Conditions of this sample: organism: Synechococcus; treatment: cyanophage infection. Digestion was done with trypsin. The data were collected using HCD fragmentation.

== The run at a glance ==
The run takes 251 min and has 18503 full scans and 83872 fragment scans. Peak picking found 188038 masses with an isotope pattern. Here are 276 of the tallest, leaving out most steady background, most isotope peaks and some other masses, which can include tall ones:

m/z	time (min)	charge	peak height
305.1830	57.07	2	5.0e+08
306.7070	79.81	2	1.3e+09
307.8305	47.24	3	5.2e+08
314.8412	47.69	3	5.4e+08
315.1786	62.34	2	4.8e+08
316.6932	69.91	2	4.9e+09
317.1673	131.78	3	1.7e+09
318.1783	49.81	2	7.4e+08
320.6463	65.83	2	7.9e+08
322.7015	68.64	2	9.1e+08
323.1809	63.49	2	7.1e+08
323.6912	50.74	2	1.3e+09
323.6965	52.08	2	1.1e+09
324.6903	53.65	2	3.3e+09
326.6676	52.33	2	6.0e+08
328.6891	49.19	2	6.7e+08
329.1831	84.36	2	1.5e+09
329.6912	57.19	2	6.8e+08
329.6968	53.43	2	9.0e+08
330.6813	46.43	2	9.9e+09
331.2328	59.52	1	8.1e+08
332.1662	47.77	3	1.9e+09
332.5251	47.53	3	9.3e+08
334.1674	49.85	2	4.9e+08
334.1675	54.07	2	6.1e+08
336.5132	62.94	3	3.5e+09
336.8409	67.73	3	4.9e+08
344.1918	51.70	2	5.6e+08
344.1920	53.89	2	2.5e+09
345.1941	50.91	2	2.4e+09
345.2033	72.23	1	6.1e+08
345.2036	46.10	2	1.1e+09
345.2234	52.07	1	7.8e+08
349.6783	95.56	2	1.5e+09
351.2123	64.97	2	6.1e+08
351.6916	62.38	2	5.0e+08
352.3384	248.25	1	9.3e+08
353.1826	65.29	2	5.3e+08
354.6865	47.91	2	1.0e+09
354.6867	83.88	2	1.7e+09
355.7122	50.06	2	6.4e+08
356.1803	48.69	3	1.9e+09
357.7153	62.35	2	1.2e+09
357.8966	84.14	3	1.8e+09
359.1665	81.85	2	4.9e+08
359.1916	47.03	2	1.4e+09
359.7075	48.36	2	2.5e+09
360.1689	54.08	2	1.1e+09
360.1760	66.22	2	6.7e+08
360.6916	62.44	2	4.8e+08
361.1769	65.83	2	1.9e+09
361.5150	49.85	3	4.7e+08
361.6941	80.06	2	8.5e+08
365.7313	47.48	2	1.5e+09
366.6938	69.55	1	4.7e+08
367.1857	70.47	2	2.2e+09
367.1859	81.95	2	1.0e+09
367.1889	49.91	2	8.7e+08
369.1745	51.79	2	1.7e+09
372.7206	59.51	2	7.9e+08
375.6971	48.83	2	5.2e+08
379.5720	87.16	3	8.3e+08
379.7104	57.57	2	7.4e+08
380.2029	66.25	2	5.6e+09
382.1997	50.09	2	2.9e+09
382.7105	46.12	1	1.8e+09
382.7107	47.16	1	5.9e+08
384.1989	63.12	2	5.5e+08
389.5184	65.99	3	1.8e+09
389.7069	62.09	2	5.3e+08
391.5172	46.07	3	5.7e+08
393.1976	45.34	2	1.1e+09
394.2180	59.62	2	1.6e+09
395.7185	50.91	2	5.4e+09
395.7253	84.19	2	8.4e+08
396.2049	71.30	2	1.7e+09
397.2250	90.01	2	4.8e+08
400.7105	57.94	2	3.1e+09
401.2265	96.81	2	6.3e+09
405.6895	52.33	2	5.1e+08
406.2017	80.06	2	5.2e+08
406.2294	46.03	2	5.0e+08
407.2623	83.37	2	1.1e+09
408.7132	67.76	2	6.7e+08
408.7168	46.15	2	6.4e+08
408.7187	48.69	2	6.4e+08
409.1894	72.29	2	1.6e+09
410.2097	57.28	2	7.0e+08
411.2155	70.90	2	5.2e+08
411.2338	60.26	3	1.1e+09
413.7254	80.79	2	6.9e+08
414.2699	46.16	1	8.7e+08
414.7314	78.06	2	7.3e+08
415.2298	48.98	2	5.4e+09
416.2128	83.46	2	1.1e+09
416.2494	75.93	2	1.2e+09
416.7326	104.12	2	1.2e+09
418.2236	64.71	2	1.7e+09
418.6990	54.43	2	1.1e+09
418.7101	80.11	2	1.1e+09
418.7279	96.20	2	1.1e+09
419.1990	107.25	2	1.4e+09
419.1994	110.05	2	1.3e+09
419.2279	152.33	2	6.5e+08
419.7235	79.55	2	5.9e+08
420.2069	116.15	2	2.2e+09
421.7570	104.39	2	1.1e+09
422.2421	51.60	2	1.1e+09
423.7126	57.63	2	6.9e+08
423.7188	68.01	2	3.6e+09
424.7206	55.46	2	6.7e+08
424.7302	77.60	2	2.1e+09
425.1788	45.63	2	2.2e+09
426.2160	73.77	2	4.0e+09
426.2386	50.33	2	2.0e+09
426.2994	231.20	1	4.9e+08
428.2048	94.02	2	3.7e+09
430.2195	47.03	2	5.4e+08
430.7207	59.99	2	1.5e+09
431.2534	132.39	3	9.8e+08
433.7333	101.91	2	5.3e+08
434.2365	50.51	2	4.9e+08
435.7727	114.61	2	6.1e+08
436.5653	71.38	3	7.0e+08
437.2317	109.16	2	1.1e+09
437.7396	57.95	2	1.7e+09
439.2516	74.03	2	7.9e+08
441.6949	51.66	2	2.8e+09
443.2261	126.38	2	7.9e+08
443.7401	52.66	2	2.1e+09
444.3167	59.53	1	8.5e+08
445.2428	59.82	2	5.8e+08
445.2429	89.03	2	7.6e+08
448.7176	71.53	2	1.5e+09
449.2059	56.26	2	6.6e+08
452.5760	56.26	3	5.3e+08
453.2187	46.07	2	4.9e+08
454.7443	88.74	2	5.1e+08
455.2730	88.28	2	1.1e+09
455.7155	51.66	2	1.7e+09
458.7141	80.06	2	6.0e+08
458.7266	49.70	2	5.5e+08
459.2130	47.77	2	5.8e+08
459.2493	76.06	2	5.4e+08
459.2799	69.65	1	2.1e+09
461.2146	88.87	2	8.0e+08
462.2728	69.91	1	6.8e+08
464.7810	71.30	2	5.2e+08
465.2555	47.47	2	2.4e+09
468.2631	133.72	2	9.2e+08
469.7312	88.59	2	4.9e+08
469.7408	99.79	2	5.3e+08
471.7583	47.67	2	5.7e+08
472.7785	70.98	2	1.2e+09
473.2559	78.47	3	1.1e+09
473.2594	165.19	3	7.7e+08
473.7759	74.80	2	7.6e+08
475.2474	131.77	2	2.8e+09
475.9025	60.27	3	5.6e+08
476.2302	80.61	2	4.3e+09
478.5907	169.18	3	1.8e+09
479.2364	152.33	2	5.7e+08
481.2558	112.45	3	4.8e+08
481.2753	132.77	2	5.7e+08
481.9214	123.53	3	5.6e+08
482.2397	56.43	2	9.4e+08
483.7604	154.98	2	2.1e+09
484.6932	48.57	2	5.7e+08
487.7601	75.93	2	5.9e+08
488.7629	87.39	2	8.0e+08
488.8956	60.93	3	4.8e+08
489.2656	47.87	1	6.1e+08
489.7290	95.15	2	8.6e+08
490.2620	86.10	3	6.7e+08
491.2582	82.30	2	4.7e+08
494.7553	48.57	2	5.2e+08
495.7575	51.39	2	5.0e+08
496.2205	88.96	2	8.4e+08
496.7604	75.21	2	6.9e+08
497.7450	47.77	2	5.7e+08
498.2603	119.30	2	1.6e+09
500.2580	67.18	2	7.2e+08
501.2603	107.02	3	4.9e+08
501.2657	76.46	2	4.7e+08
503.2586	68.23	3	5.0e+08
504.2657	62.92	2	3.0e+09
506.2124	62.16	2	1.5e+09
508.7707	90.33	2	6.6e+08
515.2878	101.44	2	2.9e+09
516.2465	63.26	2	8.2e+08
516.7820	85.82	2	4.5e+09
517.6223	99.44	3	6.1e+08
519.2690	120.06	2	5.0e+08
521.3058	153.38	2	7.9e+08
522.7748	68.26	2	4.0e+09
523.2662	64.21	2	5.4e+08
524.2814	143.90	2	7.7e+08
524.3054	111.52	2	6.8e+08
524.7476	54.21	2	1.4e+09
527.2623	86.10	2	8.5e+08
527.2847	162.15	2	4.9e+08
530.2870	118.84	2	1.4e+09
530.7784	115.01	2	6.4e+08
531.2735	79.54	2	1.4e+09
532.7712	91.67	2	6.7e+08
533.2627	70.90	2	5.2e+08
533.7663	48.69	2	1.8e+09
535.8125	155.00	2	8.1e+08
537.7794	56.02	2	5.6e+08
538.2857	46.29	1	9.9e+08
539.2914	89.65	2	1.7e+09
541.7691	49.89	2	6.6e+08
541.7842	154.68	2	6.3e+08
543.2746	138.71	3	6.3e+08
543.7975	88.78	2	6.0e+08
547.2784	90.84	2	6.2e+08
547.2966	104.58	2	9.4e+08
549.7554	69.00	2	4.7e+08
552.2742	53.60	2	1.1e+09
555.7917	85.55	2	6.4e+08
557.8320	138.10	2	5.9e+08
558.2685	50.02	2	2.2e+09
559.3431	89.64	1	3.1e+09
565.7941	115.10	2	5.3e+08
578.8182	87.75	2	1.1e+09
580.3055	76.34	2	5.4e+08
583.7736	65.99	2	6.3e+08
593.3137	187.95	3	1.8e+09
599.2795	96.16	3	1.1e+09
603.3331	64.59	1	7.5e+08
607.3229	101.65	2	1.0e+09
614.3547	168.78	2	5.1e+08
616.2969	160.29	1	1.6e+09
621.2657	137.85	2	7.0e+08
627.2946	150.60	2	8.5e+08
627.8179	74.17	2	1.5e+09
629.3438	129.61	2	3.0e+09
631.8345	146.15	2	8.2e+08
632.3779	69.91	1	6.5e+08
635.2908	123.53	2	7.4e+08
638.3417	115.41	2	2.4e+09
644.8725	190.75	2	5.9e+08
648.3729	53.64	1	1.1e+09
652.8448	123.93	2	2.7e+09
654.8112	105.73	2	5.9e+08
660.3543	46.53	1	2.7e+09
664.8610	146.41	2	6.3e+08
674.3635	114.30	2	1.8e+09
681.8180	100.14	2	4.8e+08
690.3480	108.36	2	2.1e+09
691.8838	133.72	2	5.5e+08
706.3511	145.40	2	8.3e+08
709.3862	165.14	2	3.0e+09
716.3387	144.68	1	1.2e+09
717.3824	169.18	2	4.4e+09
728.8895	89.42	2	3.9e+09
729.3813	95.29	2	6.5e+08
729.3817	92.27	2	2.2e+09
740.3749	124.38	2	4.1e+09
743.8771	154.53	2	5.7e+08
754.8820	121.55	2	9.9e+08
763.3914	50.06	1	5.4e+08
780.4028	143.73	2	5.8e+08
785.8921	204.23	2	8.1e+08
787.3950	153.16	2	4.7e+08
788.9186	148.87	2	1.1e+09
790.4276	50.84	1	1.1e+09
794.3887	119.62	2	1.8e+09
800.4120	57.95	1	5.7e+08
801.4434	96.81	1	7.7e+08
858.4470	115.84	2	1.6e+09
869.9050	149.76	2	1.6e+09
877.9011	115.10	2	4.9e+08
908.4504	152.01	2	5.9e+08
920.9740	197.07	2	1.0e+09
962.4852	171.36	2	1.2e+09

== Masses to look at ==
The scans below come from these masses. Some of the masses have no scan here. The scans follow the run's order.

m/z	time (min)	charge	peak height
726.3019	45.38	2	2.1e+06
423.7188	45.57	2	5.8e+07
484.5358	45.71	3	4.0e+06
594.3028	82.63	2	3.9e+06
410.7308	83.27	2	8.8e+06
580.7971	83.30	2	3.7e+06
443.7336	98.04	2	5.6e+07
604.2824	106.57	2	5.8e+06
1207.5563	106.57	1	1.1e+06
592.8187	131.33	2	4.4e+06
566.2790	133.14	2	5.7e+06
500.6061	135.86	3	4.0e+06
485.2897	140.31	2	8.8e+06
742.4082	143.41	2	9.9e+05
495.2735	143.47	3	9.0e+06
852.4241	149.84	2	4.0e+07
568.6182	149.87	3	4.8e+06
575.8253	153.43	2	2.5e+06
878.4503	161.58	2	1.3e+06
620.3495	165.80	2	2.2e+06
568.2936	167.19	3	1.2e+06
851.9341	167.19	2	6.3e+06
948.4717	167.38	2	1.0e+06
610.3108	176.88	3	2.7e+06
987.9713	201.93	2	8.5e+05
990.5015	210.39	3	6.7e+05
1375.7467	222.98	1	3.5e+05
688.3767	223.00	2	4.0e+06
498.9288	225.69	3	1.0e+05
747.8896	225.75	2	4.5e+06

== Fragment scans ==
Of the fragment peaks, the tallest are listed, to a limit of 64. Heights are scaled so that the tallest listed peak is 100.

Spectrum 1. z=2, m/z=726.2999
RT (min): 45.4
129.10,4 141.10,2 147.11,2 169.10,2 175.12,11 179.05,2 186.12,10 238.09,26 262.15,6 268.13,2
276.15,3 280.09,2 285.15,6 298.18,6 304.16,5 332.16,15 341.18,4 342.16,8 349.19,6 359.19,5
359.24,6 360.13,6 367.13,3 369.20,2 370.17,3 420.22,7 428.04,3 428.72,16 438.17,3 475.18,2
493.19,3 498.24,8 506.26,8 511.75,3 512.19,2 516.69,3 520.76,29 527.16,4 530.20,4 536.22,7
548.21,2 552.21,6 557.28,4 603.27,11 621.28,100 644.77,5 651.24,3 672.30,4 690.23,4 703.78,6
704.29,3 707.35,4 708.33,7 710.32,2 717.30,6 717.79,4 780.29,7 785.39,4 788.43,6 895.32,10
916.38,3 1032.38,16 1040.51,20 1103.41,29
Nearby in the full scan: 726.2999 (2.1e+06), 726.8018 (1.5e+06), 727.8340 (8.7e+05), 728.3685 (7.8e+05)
Peaks accounted for: 175.12 [y1 +R]; 536.22 [y4 +NSC(+57.02)]; 651.24 [y5 +D]; 780.29 [y6 +E]; 895.32 [y7 +D]; 1032.38 [y8 +H]; 516.69 [y8²⁺]; 1103.41 [y9 +A]; 552.21 [y9²⁺]; 644.77 [y10²⁺ +K(+57.02)]; 349.19 [b2 +YK(+57.02)]; 420.22 [b3 +A]; 557.28 [b4 +H]; 672.30 [b5 +D]; 916.38 [b7 +ED]; 332.16 [b2-NH3]; 717.30 [prec-H2O²⁺]; 717.79 [prec-NH3²⁺]
Best hit: YK(+57.02)AHDEDNSC(+57.02)R (likely)

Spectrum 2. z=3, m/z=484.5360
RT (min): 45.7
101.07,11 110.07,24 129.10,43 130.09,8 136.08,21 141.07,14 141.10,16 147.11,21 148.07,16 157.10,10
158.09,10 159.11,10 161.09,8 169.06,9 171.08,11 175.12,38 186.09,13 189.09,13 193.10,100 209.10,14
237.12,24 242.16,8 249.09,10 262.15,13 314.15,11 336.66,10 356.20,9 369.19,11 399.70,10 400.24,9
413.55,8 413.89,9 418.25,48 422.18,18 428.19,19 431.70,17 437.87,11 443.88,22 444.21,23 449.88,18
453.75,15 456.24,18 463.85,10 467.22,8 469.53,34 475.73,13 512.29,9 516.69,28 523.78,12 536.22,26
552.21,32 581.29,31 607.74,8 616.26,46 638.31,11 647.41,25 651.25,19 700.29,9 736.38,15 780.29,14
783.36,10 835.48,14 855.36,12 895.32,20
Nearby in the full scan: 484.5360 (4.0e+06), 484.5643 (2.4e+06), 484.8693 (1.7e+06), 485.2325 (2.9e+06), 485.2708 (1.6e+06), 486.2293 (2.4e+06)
Peaks accounted for: 175.12 [y1 +R]; 422.18 [y3 +SC(+57.02)]; 536.22 [y4 +N]; 651.25 [y5 +D]; 780.29 [y6 +E]; 895.32 [y7 +D]; 516.69 [y8²⁺ +H]; 552.21 [y9²⁺ +A]; 616.26 [y10²⁺ +K]; 336.66 [b5²⁺]; 158.09 [y1-NH3]; 607.74 [y10-NH3²⁺]; 193.10 [a1]; 110.07 [immonium H]; 136.08 [immonium Y]
Best hit: (+57.02)-YKAHDEDNSC(+57.02)R (probable)

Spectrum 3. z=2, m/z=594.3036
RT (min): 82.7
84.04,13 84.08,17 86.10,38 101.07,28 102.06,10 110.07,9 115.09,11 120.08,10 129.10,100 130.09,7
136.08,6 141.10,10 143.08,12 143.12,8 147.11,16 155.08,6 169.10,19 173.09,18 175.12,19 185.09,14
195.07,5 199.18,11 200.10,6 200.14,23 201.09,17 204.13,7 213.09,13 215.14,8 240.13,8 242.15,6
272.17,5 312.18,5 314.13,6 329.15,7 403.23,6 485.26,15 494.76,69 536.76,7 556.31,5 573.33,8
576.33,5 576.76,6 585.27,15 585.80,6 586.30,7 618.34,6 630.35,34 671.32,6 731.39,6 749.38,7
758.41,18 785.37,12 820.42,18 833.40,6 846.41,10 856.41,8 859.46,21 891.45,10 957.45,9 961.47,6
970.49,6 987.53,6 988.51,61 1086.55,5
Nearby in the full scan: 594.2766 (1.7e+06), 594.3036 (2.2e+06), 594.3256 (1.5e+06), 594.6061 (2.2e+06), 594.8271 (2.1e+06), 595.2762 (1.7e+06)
Peaks accounted for: 175.12 [y1 +R]; 403.23 [y3 +IS(+27.99)]; 573.33 [y5 +GL]; 630.35 [y6 +G]; 758.41 [y7 +Q]; 859.46 [y8 +T]; 201.09 [b2 +AE]; 329.15 [b3 +Q]; 785.37 [b8]; 556.31 [y5-NH3]; 970.49 [y9-NH3]; 485.26 [y9-H2O²⁺]; 173.09 [a2]; 84.04 [immonium E-H2O]; 86.10 [immonium L/I]; 101.07 [immonium Q]; 102.06 [immonium E]
Best hit: AEQTQGGLIS(+27.99)R (probable)

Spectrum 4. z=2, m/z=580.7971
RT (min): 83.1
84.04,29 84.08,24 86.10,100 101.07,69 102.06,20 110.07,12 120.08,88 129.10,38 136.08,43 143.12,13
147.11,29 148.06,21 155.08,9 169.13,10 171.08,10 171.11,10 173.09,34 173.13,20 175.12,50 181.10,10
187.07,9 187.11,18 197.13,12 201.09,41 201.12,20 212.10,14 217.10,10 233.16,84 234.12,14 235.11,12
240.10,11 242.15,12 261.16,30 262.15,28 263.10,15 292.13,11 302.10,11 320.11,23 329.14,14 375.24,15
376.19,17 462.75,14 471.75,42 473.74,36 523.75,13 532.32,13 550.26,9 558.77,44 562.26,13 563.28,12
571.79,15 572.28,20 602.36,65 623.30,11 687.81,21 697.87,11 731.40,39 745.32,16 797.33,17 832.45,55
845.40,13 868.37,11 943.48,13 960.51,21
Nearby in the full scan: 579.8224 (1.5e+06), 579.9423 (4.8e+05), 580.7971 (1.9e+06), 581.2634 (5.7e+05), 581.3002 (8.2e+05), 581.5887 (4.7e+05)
Against scan 3, the neutral mass is about 27.01 Da lighter. The peaks in common include scan 3's b2, b3 and y1. Shifted by that mass: that scan's y7 to 731.40, y8 to 832.45.
Peaks accounted for: 175.12 [y1 +R]; 262.15 [y2 +S]; 375.24 [y3 +I]; 602.36 [y6 +GGL]; 731.40 [y7 +Q(+0.98)]; 832.45 [y8 +T]; 960.51 [y9 +Q]; 201.09 [b2 +AE]; 329.14 [b3 +Q]; 943.48 [y9-NH3]; 471.75 [y9-H2O²⁺]; 173.09 [a2]; 571.79 [prec-H2O²⁺]; 572.28 [prec-NH3²⁺]; 84.04 [immonium E-H2O]; 86.10 [immonium L/I]; 101.07 [immonium Q]; 102.06 [immonium E]
Best hit: AEQTQ(+0.98)GGLISR (confident)

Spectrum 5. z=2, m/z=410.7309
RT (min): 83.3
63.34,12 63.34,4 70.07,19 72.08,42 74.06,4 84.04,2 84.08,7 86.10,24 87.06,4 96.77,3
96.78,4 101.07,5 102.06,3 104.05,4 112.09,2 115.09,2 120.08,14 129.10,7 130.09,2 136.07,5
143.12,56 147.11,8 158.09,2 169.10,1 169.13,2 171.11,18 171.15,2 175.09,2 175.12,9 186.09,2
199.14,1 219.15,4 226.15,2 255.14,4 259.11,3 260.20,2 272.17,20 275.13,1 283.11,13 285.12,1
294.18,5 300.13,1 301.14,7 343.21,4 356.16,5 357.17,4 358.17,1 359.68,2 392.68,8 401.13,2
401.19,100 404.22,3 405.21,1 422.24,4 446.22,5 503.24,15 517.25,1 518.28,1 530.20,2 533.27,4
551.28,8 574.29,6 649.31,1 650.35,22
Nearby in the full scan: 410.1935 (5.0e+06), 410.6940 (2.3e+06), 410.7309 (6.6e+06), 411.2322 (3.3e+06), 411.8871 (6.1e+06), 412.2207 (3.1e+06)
Peaks accounted for: 147.11 [y1 +K]; 294.18 [y2 +F]; 422.24 [y3 +Q]; 551.28 [y4 +E]; 650.35 [y5 +V]; 171.11 [b2 +AV]; 129.10 [y1-H2O]; 130.09 [y1-NH3]; 404.22 [y3-H2O]; 405.21 [y3-NH3]; 533.27 [y4-H2O]; 143.12 [a2]; 357.17 [internal VEQ]; 72.08 [immonium V]; 84.04 [immonium E-H2O]; 84.08 [immonium K-NH3]; 101.07 [immonium Q]; 102.06 [immonium E]; 120.08 [immonium F]
Best hit: AVVEQFK (confident)

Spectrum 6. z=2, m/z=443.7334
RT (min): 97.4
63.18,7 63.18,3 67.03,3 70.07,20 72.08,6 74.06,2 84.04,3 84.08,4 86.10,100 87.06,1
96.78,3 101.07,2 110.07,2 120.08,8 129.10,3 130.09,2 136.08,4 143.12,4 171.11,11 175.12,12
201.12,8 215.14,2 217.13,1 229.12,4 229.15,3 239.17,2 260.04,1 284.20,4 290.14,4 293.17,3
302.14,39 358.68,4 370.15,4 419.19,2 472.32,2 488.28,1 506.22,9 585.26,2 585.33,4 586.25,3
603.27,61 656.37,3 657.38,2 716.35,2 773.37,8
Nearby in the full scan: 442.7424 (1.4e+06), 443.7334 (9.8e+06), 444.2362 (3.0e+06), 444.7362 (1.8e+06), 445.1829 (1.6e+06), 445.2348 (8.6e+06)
Peaks accounted for: 175.12 [y1 +R]; 290.14 [y2 +D]; 419.19 [y3 +E]; 506.22 [y4 +S]; 603.27 [y5 +P]; 302.14 [y5²⁺]; 716.35 [y6 +L]; 358.68 [y6²⁺]; 773.37 [y7 +G]; 171.11 [b2 +LG]; 284.20 [b3 +L]; 585.26 [y5-H2O]; 586.25 [y5-NH3]; 143.12 [a2]; 70.07 [immonium P]; 84.04 [immonium E-H2O]; 86.10 [immonium L/I]
Best hit: LGLPSEDR (confident)

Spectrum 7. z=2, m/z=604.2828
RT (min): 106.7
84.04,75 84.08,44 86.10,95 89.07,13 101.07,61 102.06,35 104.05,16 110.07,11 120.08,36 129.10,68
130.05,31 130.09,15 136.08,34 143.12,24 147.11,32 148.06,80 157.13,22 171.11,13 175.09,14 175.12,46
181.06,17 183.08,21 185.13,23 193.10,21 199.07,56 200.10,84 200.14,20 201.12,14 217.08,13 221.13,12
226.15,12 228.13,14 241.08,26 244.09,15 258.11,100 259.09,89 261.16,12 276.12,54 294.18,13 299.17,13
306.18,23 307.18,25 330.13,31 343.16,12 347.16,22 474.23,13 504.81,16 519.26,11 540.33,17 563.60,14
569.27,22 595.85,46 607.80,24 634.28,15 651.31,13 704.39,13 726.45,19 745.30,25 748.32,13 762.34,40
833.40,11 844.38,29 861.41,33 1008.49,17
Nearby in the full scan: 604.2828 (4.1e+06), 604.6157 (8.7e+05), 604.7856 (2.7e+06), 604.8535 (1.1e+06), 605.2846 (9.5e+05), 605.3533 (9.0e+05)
Peaks accounted for: 148.06 [y1 +E]; 276.12 [y2 +Q]; 347.16 [y3 +A]; 185.13 [b2 +LA]; 519.26 [b5 +GNY]; 634.28 [b6 +D]; 762.34 [b7 +Q]; 861.41 [b8 +V]; 130.05 [y1-H2O]; 258.11 [y2-H2O]; 259.09 [y2-NH3]; 330.13 [y3-NH3]; 745.30 [b7-NH3]; 844.38 [b8-NH3]; 157.13 [a2]; 299.17 [internal QVA]; 343.16 [internal DQV]; 84.04 [immonium E-H2O]; 86.10 [immonium L/I]; 101.07 [immonium Q]; 102.06 [immonium E]; 136.08 [immonium Y]
Best hit: LAGNYDQVAQE (confident)

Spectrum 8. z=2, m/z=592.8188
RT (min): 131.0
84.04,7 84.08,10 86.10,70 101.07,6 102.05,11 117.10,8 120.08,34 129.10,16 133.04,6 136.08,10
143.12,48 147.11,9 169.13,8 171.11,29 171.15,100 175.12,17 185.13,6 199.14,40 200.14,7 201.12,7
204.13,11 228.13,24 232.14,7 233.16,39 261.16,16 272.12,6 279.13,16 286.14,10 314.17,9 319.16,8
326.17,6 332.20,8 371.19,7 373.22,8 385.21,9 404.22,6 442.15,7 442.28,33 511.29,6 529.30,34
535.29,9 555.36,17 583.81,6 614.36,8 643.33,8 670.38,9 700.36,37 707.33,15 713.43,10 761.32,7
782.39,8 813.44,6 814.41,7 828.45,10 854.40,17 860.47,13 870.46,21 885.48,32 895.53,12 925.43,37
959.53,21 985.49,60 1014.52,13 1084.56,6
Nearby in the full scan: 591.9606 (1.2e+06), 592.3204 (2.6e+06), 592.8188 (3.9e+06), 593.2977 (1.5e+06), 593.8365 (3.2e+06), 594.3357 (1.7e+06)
Peaks accounted for: 175.12 [y1 +R]; 232.14 [y2 +G]; 442.28 [y4 +PI]; 555.36 [y5 +L]; 670.38 [y6 +D]; 828.45 [y8 +GT]; 885.48 [y9 +G]; 1014.52 [y10 +E]; 171.11 [b2 +GL]; 143.12 [a2]; 583.81 [prec-H2O²⁺]; 326.17 [internal DLP]; 84.04 [immonium E-H2O]; 86.10 [immonium L/I]; 102.05 [immonium E]
Best hit: GLEGGTDLPIGR (confident)

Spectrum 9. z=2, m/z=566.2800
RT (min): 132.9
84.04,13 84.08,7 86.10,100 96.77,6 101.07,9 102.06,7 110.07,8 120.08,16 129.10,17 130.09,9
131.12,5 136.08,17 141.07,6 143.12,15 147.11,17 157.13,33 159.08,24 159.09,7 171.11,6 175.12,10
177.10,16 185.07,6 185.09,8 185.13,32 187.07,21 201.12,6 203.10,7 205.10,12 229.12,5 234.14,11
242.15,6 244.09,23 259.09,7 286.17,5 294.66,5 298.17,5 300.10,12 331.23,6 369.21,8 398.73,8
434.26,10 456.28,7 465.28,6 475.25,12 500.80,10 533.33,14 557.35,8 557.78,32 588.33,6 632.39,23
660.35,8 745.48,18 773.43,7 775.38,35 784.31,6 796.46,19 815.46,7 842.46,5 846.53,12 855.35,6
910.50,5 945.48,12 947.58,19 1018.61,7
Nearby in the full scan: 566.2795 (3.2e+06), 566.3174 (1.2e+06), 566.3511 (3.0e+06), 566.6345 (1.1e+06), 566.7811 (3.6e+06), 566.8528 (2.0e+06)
Peaks accounted for: 147.11 [y1 +K]; 331.23 [y3 +IA]; 660.35 [y6 +VDD]; 775.38 [y7 +D]; 945.48 [y9 +GI]; 187.07 [b2 +DA]; 244.09 [b3 +G]; 129.10 [y1-H2O]; 130.09 [y1-NH3]; 201.12 [y2-NH3]; 159.08 [a2]; 242.15 [internal AGI]; 84.08 [immonium K-NH3]; 86.10 [immonium L/I]
Best hit: DAGIDVDDIAK (confident)
Probable second peptide in the scan: LATTLVVTVSK, charge 2, m/z 566.35; its peaks: 185.13 [b2]; 234.14 [y2]; 286.17 [b3]; 434.26 [y4]; 533.33 [y5]; 632.39 [y6]; 745.48 [y7]; 846.53 [y8]; 947.58 [y9]; 1018.61 [y10]

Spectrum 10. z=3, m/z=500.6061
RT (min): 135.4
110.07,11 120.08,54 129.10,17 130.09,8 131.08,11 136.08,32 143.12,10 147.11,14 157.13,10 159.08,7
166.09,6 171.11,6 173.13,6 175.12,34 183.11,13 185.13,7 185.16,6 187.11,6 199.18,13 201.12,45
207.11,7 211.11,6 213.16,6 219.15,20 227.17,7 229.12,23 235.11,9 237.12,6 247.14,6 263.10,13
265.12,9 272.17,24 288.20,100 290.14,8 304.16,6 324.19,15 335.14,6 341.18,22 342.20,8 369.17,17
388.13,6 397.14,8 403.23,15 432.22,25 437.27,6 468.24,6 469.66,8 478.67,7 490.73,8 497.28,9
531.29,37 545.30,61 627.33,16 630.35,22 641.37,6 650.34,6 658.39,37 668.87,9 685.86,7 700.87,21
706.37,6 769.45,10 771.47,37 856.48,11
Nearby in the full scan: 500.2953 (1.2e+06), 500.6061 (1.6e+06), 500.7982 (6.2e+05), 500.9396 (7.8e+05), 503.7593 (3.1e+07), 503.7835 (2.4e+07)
Peaks accounted for: 147.11 [y1 +K]; 769.45 [y7]; 856.48 [y8 +S]; 497.28 [y9²⁺ +H]; 627.33 [y11²⁺ +M(+15.99)L]; 700.87 [y12²⁺ +F]; 247.14 [b2 +VF]; 129.10 [y1-H2O]; 130.09 [y1-NH3]; 545.30 [y10-NH3²⁺]; 668.87 [y12-CH4SO²⁺]; 219.15 [a2]; 110.07 [immonium H]; 120.08 [immonium F]
Best hit: VFM(+15.99)LHSPQVANIK (confident)

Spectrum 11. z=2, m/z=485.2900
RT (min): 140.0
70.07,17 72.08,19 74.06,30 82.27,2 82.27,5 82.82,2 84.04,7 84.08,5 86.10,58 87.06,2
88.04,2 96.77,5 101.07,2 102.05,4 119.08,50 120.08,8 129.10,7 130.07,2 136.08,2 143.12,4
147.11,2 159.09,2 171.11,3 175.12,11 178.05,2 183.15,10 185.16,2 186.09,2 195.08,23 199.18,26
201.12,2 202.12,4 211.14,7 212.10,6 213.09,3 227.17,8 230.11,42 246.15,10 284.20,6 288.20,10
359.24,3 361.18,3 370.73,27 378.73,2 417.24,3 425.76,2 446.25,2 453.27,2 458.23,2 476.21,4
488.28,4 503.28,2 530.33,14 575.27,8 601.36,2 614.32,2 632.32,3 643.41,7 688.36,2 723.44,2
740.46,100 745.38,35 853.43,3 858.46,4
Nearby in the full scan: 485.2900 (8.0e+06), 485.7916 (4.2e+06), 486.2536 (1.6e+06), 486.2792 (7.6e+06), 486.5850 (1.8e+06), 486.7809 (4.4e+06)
Peaks accounted for: 175.12 [y1 +R]; 288.20 [y2 +L]; 417.24 [y3 +E]; 530.33 [y4 +L]; 643.41 [y5 +L]; 740.46 [y6 +P]; 370.73 [y6²⁺]; 230.11 [b2 +TQ]; 723.44 [y6-NH3]; 425.76 [y7-H2O²⁺]; 212.10 [b2-H2O]; 213.09 [b2-NH3]; 74.06 [a1]; 202.12 [a2]; 183.15 [internal PL-CO]; 211.14 [internal PL]; 453.27 [internal PLLE]; 70.07 [immonium P]; 84.04 [immonium E-H2O]; 86.10 [immonium L/I]; 101.07 [immonium Q]; 102.05 [immonium E]
Best hit: TQPLLELR (confident)
Probable second peptide in the scan: LLGLVDDAR, charge 2, m/z 486.28; its peaks: 227.17 [b2]; 246.15 [y2]; 284.20 [b3]; 361.18 [y3]; 476.21 [y4]; 575.27 [y5]; 688.36 [y6]; 745.38 [y7]; 858.46 [y8]

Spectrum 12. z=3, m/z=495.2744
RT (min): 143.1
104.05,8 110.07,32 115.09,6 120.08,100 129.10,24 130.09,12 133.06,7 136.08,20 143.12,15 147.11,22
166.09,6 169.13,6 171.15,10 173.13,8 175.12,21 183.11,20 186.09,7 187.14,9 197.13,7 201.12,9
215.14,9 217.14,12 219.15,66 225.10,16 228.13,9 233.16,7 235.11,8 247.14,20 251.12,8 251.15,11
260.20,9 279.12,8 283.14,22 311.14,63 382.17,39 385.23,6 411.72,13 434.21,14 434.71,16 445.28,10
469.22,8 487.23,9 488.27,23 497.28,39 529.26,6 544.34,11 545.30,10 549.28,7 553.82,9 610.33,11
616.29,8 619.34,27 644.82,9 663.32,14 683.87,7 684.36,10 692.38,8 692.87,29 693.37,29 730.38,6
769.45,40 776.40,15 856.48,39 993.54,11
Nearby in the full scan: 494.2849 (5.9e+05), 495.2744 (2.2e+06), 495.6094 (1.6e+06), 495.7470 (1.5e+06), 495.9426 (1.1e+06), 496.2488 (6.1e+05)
Against scan 10, the neutral mass is about 16.00 Da lighter. The peaks in common include that scan's b2, y1, y7, y8 and y9²⁺. Moved by the same mass, divided by the ion's charge: that scan's y11²⁺ to 619.34, y12²⁺ to 692.87.
Peaks accounted for: 147.11 [y1 +K]; 260.20 [y2 +I]; 445.28 [y4 +AN]; 544.34 [y5 +V]; 769.45 [y7 +PQ]; 385.23 [y7²⁺]; 856.48 [y8 +S]; 993.54 [y9 +H]; 497.28 [y9²⁺]; 553.82 [y10²⁺ +L]; 619.34 [y11²⁺ +M]; 692.87 [y12²⁺ +F]; 247.14 [b2 +VF]; 129.10 [y1-H2O]; 130.09 [y1-NH3]; 488.27 [y9-H2O²⁺]; 545.30 [y10-NH3²⁺]; 610.33 [y11-H2O²⁺]; 683.87 [y12-H2O²⁺]; 684.36 [y12-NH3²⁺]; 219.15 [a2]; 186.09 [internal AN]; 225.10 [internal HS]; 228.13 [internal QV]; 251.12 [internal FM-CO]; 251.15 [internal LH]; 279.12 [internal FM]; 469.22 [internal MLHS]; 529.26 [internal FMLH]; 104.05 [immonium M]; 110.07 [immonium H]; 120.08 [immonium F]; 693.37 [y12²⁺ M+1]
Best hit: VFMLHSPQVANIK (confident)

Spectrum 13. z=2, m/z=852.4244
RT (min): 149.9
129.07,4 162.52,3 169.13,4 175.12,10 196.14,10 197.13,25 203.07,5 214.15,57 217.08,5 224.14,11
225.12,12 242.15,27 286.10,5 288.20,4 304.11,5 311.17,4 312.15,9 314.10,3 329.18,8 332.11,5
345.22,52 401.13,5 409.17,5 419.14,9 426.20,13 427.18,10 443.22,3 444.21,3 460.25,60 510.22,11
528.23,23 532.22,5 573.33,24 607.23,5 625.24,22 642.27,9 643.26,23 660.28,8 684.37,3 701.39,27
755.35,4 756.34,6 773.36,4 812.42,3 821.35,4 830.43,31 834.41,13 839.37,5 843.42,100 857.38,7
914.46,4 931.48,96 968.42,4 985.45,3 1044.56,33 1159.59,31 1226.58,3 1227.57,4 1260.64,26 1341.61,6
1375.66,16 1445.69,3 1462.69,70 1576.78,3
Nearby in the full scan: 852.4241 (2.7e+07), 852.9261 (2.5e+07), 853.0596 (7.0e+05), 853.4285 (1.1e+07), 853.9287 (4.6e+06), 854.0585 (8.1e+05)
Peaks accounted for: 175.12 [y1 +R]; 288.20 [y2 +L]; 345.22 [y3 +G]; 460.25 [y4 +N(+0.98)]; 573.33 [y5 +I]; 701.39 [y6 +Q]; 830.43 [y7 +E]; 931.48 [y8 +T]; 1044.56 [y9 +I]; 1159.59 [y10 +D]; 1260.64 [y11 +T]; 1375.66 [y12 +D]; 1462.69 [y13 +S]; 242.15 [b2 +QL]; 329.18 [b3 +S]; 444.21 [b4 +D]; 660.28 [b6 +TD]; 773.36 [b7 +I]; 443.22 [y4-NH3]; 684.37 [y6-NH3]; 812.42 [y7-H2O]; 914.46 [y8-NH3]; 224.14 [b2-H2O]; 225.12 [b2-NH3]; 311.17 [b3-H2O]; 312.15 [b3-NH3]; 426.20 [b4-H2O]; 427.18 [b4-NH3]; 528.23 [b5-NH3]; 642.27 [b6-H2O]; 643.26 [b6-NH3]; 755.35 [b7-H2O]; 756.34 [b7-NH3]; 857.38 [b8-NH3]; 985.45 [b9-H2O]; 1226.58 [b11-H2O]; 1227.57 [b11-NH3]; 1341.61 [b12-H2O]; 214.15 [a2]; 843.42 [prec-H2O²⁺]; 203.07 [internal SD]; 217.08 [internal DT]; 286.10 [internal SDT-H2O]; 304.11 [internal SDT]; 314.10 [internal DTD-H2O]; 332.11 [internal DTD]; 419.14 [internal SDTD]
Best hit: QLSDTDITEQIN(+0.98)GLR (confident)

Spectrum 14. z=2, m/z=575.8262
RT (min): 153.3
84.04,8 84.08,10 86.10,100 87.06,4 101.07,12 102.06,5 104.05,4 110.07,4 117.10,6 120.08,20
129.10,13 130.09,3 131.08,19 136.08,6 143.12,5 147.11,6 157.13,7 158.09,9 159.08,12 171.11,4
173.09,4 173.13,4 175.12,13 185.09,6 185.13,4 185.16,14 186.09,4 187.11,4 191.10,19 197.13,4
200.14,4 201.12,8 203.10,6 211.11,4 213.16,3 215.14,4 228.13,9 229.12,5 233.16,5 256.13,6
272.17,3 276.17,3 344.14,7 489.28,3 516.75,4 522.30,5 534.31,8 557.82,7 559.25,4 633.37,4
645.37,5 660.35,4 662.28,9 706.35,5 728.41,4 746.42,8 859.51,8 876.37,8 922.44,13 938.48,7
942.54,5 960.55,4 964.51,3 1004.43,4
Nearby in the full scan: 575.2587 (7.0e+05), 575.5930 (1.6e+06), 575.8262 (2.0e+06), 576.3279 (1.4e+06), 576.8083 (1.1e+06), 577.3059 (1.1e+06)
Peaks accounted for: 191.10 [y2 +TA]; 645.37 [b7]; 746.42 [b8 +T]; 859.51 [b9 +L]; 960.55 [b10 +T]; 173.09 [y2-H2O]; 728.41 [b8-H2O]; 942.54 [b10-H2O]; 522.30 [b11-H2O²⁺]; 84.08 [immonium K-NH3]; 86.10 [immonium L/I]; 120.08 [immonium F]
Best hit: KGFGAALTLTTA (probable)

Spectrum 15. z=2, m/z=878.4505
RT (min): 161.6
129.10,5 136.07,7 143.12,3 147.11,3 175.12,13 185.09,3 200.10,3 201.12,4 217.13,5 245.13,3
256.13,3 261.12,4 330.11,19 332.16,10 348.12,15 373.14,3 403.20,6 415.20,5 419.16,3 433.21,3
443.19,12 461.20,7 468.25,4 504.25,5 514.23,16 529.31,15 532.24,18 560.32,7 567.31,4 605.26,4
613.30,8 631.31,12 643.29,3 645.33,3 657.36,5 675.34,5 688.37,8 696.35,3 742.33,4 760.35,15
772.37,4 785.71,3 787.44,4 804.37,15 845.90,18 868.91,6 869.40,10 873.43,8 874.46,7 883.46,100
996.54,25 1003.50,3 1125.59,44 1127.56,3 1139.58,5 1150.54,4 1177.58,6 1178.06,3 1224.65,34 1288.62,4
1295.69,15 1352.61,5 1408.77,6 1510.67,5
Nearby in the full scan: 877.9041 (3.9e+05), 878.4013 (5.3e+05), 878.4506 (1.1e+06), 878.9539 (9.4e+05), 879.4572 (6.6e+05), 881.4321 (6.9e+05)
Peaks accounted for: 175.12 [y1 +R]; 529.31 [y5]; 657.36 [y6 +Q]; 883.46 [y8 +PE]; 996.54 [y9 +I]; 1125.59 [y10 +E]; 1224.65 [y11 +V]; 1295.69 [y12 +A]; 1408.77 [y13 +L]; 348.12 [b3 +EAM(+15.99)]; 461.20 [b4 +L]; 532.24 [b5 +A]; 631.31 [b6 +V]; 760.35 [b7 +E]; 873.43 [b8 +I]; 330.11 [b3-H2O]; 443.19 [b4-H2O]; 468.25 [b5-CH4SO]; 514.23 [b5-H2O]; 567.31 [b6-CH4SO]; 613.30 [b6-H2O]; 696.35 [b7-CH4SO]; 742.33 [b7-H2O]; 504.25 [a5]; 201.12 [internal SL]; 261.12 [internal M(+15.99)L]
Best hit: EAM(+15.99)LAVEIPEQPGSLR (confident)
Probable second peptide in the scan: FPSASDM(+15.99)ESVQGSIQR, charge 2, m/z 877.91; its peaks: 245.13 [b2]; 332.16 [b3]; 403.20 [b4]; 605.26 [b6]; 688.37 [y6]; 787.44 [y7]; 1150.54 [y10]; 1352.61 [y12]; 1510.67 [y14]

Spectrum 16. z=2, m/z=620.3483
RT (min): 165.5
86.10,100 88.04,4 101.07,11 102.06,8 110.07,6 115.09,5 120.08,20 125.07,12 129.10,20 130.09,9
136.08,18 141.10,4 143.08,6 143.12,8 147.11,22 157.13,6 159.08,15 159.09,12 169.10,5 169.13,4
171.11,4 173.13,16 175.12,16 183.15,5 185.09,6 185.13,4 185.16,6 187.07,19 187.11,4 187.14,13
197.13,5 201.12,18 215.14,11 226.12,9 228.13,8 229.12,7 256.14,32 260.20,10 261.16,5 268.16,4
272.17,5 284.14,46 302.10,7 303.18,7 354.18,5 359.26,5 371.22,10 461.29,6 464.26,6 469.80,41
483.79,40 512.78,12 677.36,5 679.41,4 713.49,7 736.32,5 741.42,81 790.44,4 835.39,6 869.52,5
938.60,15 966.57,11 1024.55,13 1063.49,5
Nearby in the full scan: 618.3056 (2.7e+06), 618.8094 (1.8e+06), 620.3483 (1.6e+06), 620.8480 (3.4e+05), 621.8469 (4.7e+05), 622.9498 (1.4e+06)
Peaks accounted for: 147.11 [y1 +K]; 260.20 [y2 +L]; 359.26 [y3 +V]; 713.49 [y6 +QLL]; 938.60 [y8 +PQ]; 469.80 [y8²⁺]; 187.07 [b2 +DA]; 302.10 [b3 +D]; 129.10 [y1-H2O]; 130.09 [y1-NH3]; 461.29 [y8-NH3²⁺]; 88.04 [a1]; 159.08 [a2]; 354.18 [internal PQQ]; 679.41 [internal PQQLLV]; 86.10 [immonium L/I]; 101.07 [immonium Q]
Best hit: DADPQQLLVLK (confident)

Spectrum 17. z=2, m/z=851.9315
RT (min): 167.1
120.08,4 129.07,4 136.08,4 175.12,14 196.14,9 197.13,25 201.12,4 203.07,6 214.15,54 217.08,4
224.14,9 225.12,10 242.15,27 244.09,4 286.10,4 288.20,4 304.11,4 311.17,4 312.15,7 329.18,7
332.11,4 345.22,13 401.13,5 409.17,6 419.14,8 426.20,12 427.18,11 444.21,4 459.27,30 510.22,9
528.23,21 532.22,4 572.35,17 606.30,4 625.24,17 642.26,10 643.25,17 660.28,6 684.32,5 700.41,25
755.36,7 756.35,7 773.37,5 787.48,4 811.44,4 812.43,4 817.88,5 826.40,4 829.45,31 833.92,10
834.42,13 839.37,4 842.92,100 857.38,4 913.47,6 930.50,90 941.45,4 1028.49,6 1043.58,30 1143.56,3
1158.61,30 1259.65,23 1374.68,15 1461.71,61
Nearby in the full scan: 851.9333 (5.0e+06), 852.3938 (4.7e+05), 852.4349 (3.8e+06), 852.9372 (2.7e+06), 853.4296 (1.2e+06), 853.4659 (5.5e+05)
Compared with scan 13, the neutral mass is about 0.99 Da lighter. Recurring here: scan 13's b2, b3, b4, b6, b7, y1, y2 and y3. Moved by the same mass: that scan's y4 to 459.27, y5 to 572.35, y6 to 700.41, y7 to 829.45, y8 to 930.50.
Peaks accounted for: 175.12 [y1 +R]; 288.20 [y2 +L]; 345.22 [y3 +G]; 459.27 [y4 +N]; 572.35 [y5 +I]; 700.41 [y6 +Q]; 829.45 [y7 +E]; 930.50 [y8 +T]; 1043.58 [y9 +I]; 1158.61 [y10 +D]; 1259.65 [y11 +T]; 1374.68 [y12 +D]; 1461.71 [y13 +S]; 242.15 [b2 +QL]; 329.18 [b3 +S]; 444.21 [b4 +D]; 660.28 [b6 +TD]; 773.37 [b7 +I]; 811.44 [y7-H2O]; 812.43 [y7-NH3]; 913.47 [y8-NH3]; 224.14 [b2-H2O]; 225.12 [b2-NH3]; 311.17 [b3-H2O]; 312.15 [b3-NH3]; 426.20 [b4-H2O]; 427.18 [b4-NH3]; 528.23 [b5-NH3]; 642.26 [b6-H2O]; 643.25 [b6-NH3]; 755.36 [b7-H2O]; 857.38 [b8-NH3]; 214.15 [a2]; 842.92 [prec-H2O²⁺]; 201.12 [internal LS]; 203.07 [internal SD]; 217.08 [internal DT]; 286.10 [internal SDT-H2O]; 304.11 [internal SDT]; 332.11 [internal DTD]; 419.14 [internal SDTD]
Best hit: QLSDTDITEQINGLR (confident)

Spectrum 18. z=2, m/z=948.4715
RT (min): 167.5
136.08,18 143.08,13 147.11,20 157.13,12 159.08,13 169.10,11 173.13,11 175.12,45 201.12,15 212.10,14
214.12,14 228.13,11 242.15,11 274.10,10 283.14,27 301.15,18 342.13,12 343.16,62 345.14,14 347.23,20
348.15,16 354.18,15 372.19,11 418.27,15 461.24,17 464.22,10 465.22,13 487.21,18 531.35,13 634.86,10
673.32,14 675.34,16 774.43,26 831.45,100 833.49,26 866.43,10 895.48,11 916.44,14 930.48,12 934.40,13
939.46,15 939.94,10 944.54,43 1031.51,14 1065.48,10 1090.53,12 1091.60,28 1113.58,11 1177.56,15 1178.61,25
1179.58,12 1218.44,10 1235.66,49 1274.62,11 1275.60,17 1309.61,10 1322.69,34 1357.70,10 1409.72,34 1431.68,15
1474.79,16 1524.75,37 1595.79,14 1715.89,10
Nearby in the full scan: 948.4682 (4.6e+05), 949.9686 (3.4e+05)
Peaks accounted for: 147.11 [y1 +K]; 347.23 [y3 +SL]; 418.27 [y4 +A]; 531.35 [y5 +L]; 774.43 [y8 +GGE]; 831.45 [y9 +G]; 944.54 [y10 +I]; 1091.60 [y11 +F]; 1235.66 [y13 +GS]; 1322.69 [y14 +S]; 1409.72 [y15 +S]; 1524.75 [y16 +D]; 1595.79 [y17 +A]; 143.08 [b2 +AA]; 214.12 [b3 +A]; 301.15 [b4 +S]; 372.19 [b5 +A]; 487.21 [b6 +D]; 1065.48 [b12]; 283.14 [b4-H2O]; 354.18 [b5-H2O]; 939.46 [prec-H2O²⁺]; 159.08 [internal AS]; 173.13 [internal SL-CO]; 201.12 [internal SL]; 228.13 [internal IGG]; 274.10 [internal SAD]; 345.14 [internal ASAD]
Best hit: AAASADSSGSFIGGGELASLK (likely)

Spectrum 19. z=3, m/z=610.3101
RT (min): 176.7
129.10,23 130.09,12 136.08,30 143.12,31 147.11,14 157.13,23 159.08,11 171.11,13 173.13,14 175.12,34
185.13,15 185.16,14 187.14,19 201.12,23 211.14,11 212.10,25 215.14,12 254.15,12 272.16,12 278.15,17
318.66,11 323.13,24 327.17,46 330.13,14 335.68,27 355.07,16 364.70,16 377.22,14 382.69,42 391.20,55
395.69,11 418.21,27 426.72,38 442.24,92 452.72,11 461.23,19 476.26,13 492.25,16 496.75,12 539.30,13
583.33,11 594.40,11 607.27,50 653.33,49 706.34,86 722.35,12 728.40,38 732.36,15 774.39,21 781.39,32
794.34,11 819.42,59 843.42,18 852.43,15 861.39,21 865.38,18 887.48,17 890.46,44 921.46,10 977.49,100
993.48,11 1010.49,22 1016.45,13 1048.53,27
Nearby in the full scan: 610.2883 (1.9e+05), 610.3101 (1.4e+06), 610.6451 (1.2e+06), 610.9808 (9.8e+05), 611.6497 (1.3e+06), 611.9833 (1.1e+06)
Peaks accounted for: 147.11 [y1 +K]; 278.15 [y2 +M]; 377.22 [y3 +V]; 492.25 [y4 +D]; 607.27 [y5 +D]; 706.34 [y6 +V]; 819.42 [y7 +L]; 890.46 [y8 +A]; 977.49 [y9 +S]; 1048.53 [y10 +A]; 442.24 [b4]; 539.30 [b5 +P]; 653.33 [b6 +N]; 327.17 [b6²⁺]; 781.39 [b7 +Q]; 391.20 [b7²⁺]; 852.43 [b8 +A]; 426.72 [b8²⁺]; 1010.49 [b10 +SA]; 129.10 [y1-H2O]; 130.09 [y1-NH3]; 318.66 [b6-NH3²⁺]; 382.69 [b7-NH3²⁺]; 418.21 [b8-NH3²⁺]; 461.23 [b9-H2O²⁺]; 993.48 [b10-NH3]; 496.75 [b10-H2O²⁺]; 157.13 [internal AL-CO]; 159.08 [internal AS]; 185.13 [internal AL]; 212.10 [internal PN]; 254.15 [internal SAL-H2O]; 272.16 [internal SAL]; 330.13 [internal VDD]
Best hit: GRLDPNQASALVDDVMK (confident)

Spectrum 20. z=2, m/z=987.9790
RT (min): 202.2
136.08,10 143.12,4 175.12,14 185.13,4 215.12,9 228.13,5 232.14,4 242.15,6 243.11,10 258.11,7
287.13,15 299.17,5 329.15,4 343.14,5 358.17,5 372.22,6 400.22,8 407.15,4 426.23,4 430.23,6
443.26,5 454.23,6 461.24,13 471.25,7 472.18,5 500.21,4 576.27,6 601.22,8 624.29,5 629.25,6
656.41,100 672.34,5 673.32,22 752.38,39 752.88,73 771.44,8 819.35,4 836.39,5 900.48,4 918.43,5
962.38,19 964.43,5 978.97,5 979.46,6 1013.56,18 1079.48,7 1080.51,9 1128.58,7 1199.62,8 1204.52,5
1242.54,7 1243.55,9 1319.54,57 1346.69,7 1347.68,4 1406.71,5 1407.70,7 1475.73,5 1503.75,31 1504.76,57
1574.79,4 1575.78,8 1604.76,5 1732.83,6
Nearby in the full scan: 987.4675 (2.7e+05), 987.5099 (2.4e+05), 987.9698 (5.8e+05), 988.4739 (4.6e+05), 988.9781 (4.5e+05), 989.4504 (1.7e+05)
Peaks accounted for: no ion series assigned
Best hit: no confident match

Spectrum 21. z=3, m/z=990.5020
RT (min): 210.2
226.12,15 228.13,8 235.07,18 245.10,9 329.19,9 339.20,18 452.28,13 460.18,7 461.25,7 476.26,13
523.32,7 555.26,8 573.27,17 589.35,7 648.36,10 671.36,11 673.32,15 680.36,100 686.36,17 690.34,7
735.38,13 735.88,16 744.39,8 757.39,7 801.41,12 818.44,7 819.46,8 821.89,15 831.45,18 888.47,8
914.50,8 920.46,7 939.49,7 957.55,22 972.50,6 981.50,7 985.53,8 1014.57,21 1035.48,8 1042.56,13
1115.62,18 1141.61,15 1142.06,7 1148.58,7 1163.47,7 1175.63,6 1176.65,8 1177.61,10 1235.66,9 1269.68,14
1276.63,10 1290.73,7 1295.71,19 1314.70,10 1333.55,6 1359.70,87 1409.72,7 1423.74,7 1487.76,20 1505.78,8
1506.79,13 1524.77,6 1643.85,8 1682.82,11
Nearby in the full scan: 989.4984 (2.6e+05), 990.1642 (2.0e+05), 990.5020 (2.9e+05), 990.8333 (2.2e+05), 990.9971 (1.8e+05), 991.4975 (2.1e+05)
Peaks accounted for: no ion series assigned
Best hit: no confident match

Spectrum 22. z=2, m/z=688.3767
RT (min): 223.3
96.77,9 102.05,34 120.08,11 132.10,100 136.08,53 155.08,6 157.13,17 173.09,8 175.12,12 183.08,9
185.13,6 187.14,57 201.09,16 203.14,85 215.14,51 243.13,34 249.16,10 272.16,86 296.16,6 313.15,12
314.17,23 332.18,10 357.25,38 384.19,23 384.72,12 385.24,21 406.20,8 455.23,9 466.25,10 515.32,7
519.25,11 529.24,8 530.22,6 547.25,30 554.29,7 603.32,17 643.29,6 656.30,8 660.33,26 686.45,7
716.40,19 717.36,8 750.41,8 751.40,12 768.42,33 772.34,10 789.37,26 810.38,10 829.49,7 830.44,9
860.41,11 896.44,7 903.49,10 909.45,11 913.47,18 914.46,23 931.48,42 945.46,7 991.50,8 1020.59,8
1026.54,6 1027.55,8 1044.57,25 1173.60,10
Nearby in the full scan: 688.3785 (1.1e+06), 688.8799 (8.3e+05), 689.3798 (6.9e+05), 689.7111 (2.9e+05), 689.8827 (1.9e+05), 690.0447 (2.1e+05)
Peaks accounted for: 132.10 [y1 +L]; 203.14 [y2 +A]; 332.18 [y3 +E]; 991.50 [y9]; 215.14 [b2 +TL]; 272.16 [b3 +G]; 385.24 [b4 +L]; 768.42 [b8]; 931.48 [b9 +Y]; 1044.57 [b10 +I]; 1173.60 [b11 +E]; 185.13 [y2-H2O]; 314.17 [y3-H2O]; 750.41 [b8-H2O]; 751.40 [b8-NH3]; 913.47 [b9-H2O]; 914.46 [b9-NH3]; 187.14 [a2]; 357.25 [a4]; 903.49 [a9]; 173.09 [internal EA-CO]; 183.08 [internal EA-H2O]; 201.09 [internal EA]; 243.13 [internal IE]; 313.15 [internal PTN]; 384.19 [internal PTNA]; 406.20 [internal YIE]; 547.25 [internal PTNAY]; 660.33 [internal PTNAYI]; 102.05 [immonium E]; 136.08 [immonium Y]
Best hit: TLGLPTNAYIEAL (confident)

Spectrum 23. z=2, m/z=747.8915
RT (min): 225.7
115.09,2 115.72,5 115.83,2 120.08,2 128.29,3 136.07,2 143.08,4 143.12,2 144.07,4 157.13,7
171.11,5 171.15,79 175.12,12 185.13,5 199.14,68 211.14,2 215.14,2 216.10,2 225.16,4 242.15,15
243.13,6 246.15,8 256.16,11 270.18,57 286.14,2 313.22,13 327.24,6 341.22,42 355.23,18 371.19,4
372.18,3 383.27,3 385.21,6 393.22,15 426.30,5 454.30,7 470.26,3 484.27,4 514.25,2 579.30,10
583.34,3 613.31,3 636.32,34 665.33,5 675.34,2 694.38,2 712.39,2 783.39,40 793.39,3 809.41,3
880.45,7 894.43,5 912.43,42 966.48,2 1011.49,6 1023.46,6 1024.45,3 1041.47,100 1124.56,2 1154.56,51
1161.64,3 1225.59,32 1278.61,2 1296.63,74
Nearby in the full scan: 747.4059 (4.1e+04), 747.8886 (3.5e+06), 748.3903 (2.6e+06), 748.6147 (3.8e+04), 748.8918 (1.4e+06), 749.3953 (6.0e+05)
Peaks accounted for: 175.12 [y1 +R]; 246.15 [y2 +A]; 393.22 [y3 +F]; 694.38 [y6 +LST]; 809.41 [y7 +D]; 880.45 [y8 +A]; 1011.49 [y9 +M]; 1124.56 [y10 +L]; 1296.63 [y12 +GD]; 199.14 [b2 +VV]; 256.16 [b3 +G]; 371.19 [b4 +D]; 484.27 [b5 +L]; 1278.61 [y12-H2O]; 171.15 [a2]; 286.14 [internal GDL]; 385.21 [internal VGDL]; 120.08 [immonium F]
Best hit: VVGDLMADLSTFAR (probable)

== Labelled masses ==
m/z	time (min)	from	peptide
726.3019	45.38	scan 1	YK(+57.02)AHDEDNSC(+57.02)R (uncertain)
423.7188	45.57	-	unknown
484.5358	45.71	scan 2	(+57.02)-YKAHDEDNSC(+57.02)R
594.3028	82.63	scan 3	AEQTQGGLIS(+27.99)R
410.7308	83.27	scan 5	AVVEQFK
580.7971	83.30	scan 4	AEQTQ(+0.98)GGLISR
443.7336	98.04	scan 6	LGLPSEDR
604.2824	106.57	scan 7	LAGNYDQVAQE
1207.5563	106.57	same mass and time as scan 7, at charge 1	LAGNYDQVAQE
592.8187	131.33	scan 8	GLEGGTDLPIGR
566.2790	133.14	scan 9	DAGIDVDDIAK
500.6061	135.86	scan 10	VFM(+15.99)LHSPQVANIK
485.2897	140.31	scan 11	TQPLLELR
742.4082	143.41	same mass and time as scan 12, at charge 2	VFMLHSPQVANIK
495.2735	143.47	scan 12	VFMLHSPQVANIK
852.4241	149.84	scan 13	QLSDTDITEQIN(+0.98)GLR
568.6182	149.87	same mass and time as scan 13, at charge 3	QLSDTDITEQIN(+0.98)GLR
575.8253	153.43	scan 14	KGFGAALTLTTA
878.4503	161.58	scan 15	EAM(+15.99)LAVEIPEQPGSLR
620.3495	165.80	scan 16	DADPQQLLVLK
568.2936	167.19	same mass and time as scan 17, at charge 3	QLSDTDITEQINGLR
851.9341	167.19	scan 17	QLSDTDITEQINGLR
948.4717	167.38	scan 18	AAASADSSGSFIGGGELASLK (uncertain)
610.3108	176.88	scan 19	GRLDPNQASALVDDVMK
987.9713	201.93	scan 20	unknown
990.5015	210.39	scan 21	unknown
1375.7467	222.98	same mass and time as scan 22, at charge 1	TLGLPTNAYIEAL
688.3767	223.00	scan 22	TLGLPTNAYIEAL
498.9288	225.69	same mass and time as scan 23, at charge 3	VVGDLMADLSTFAR
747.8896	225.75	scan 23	VVGDLMADLSTFAR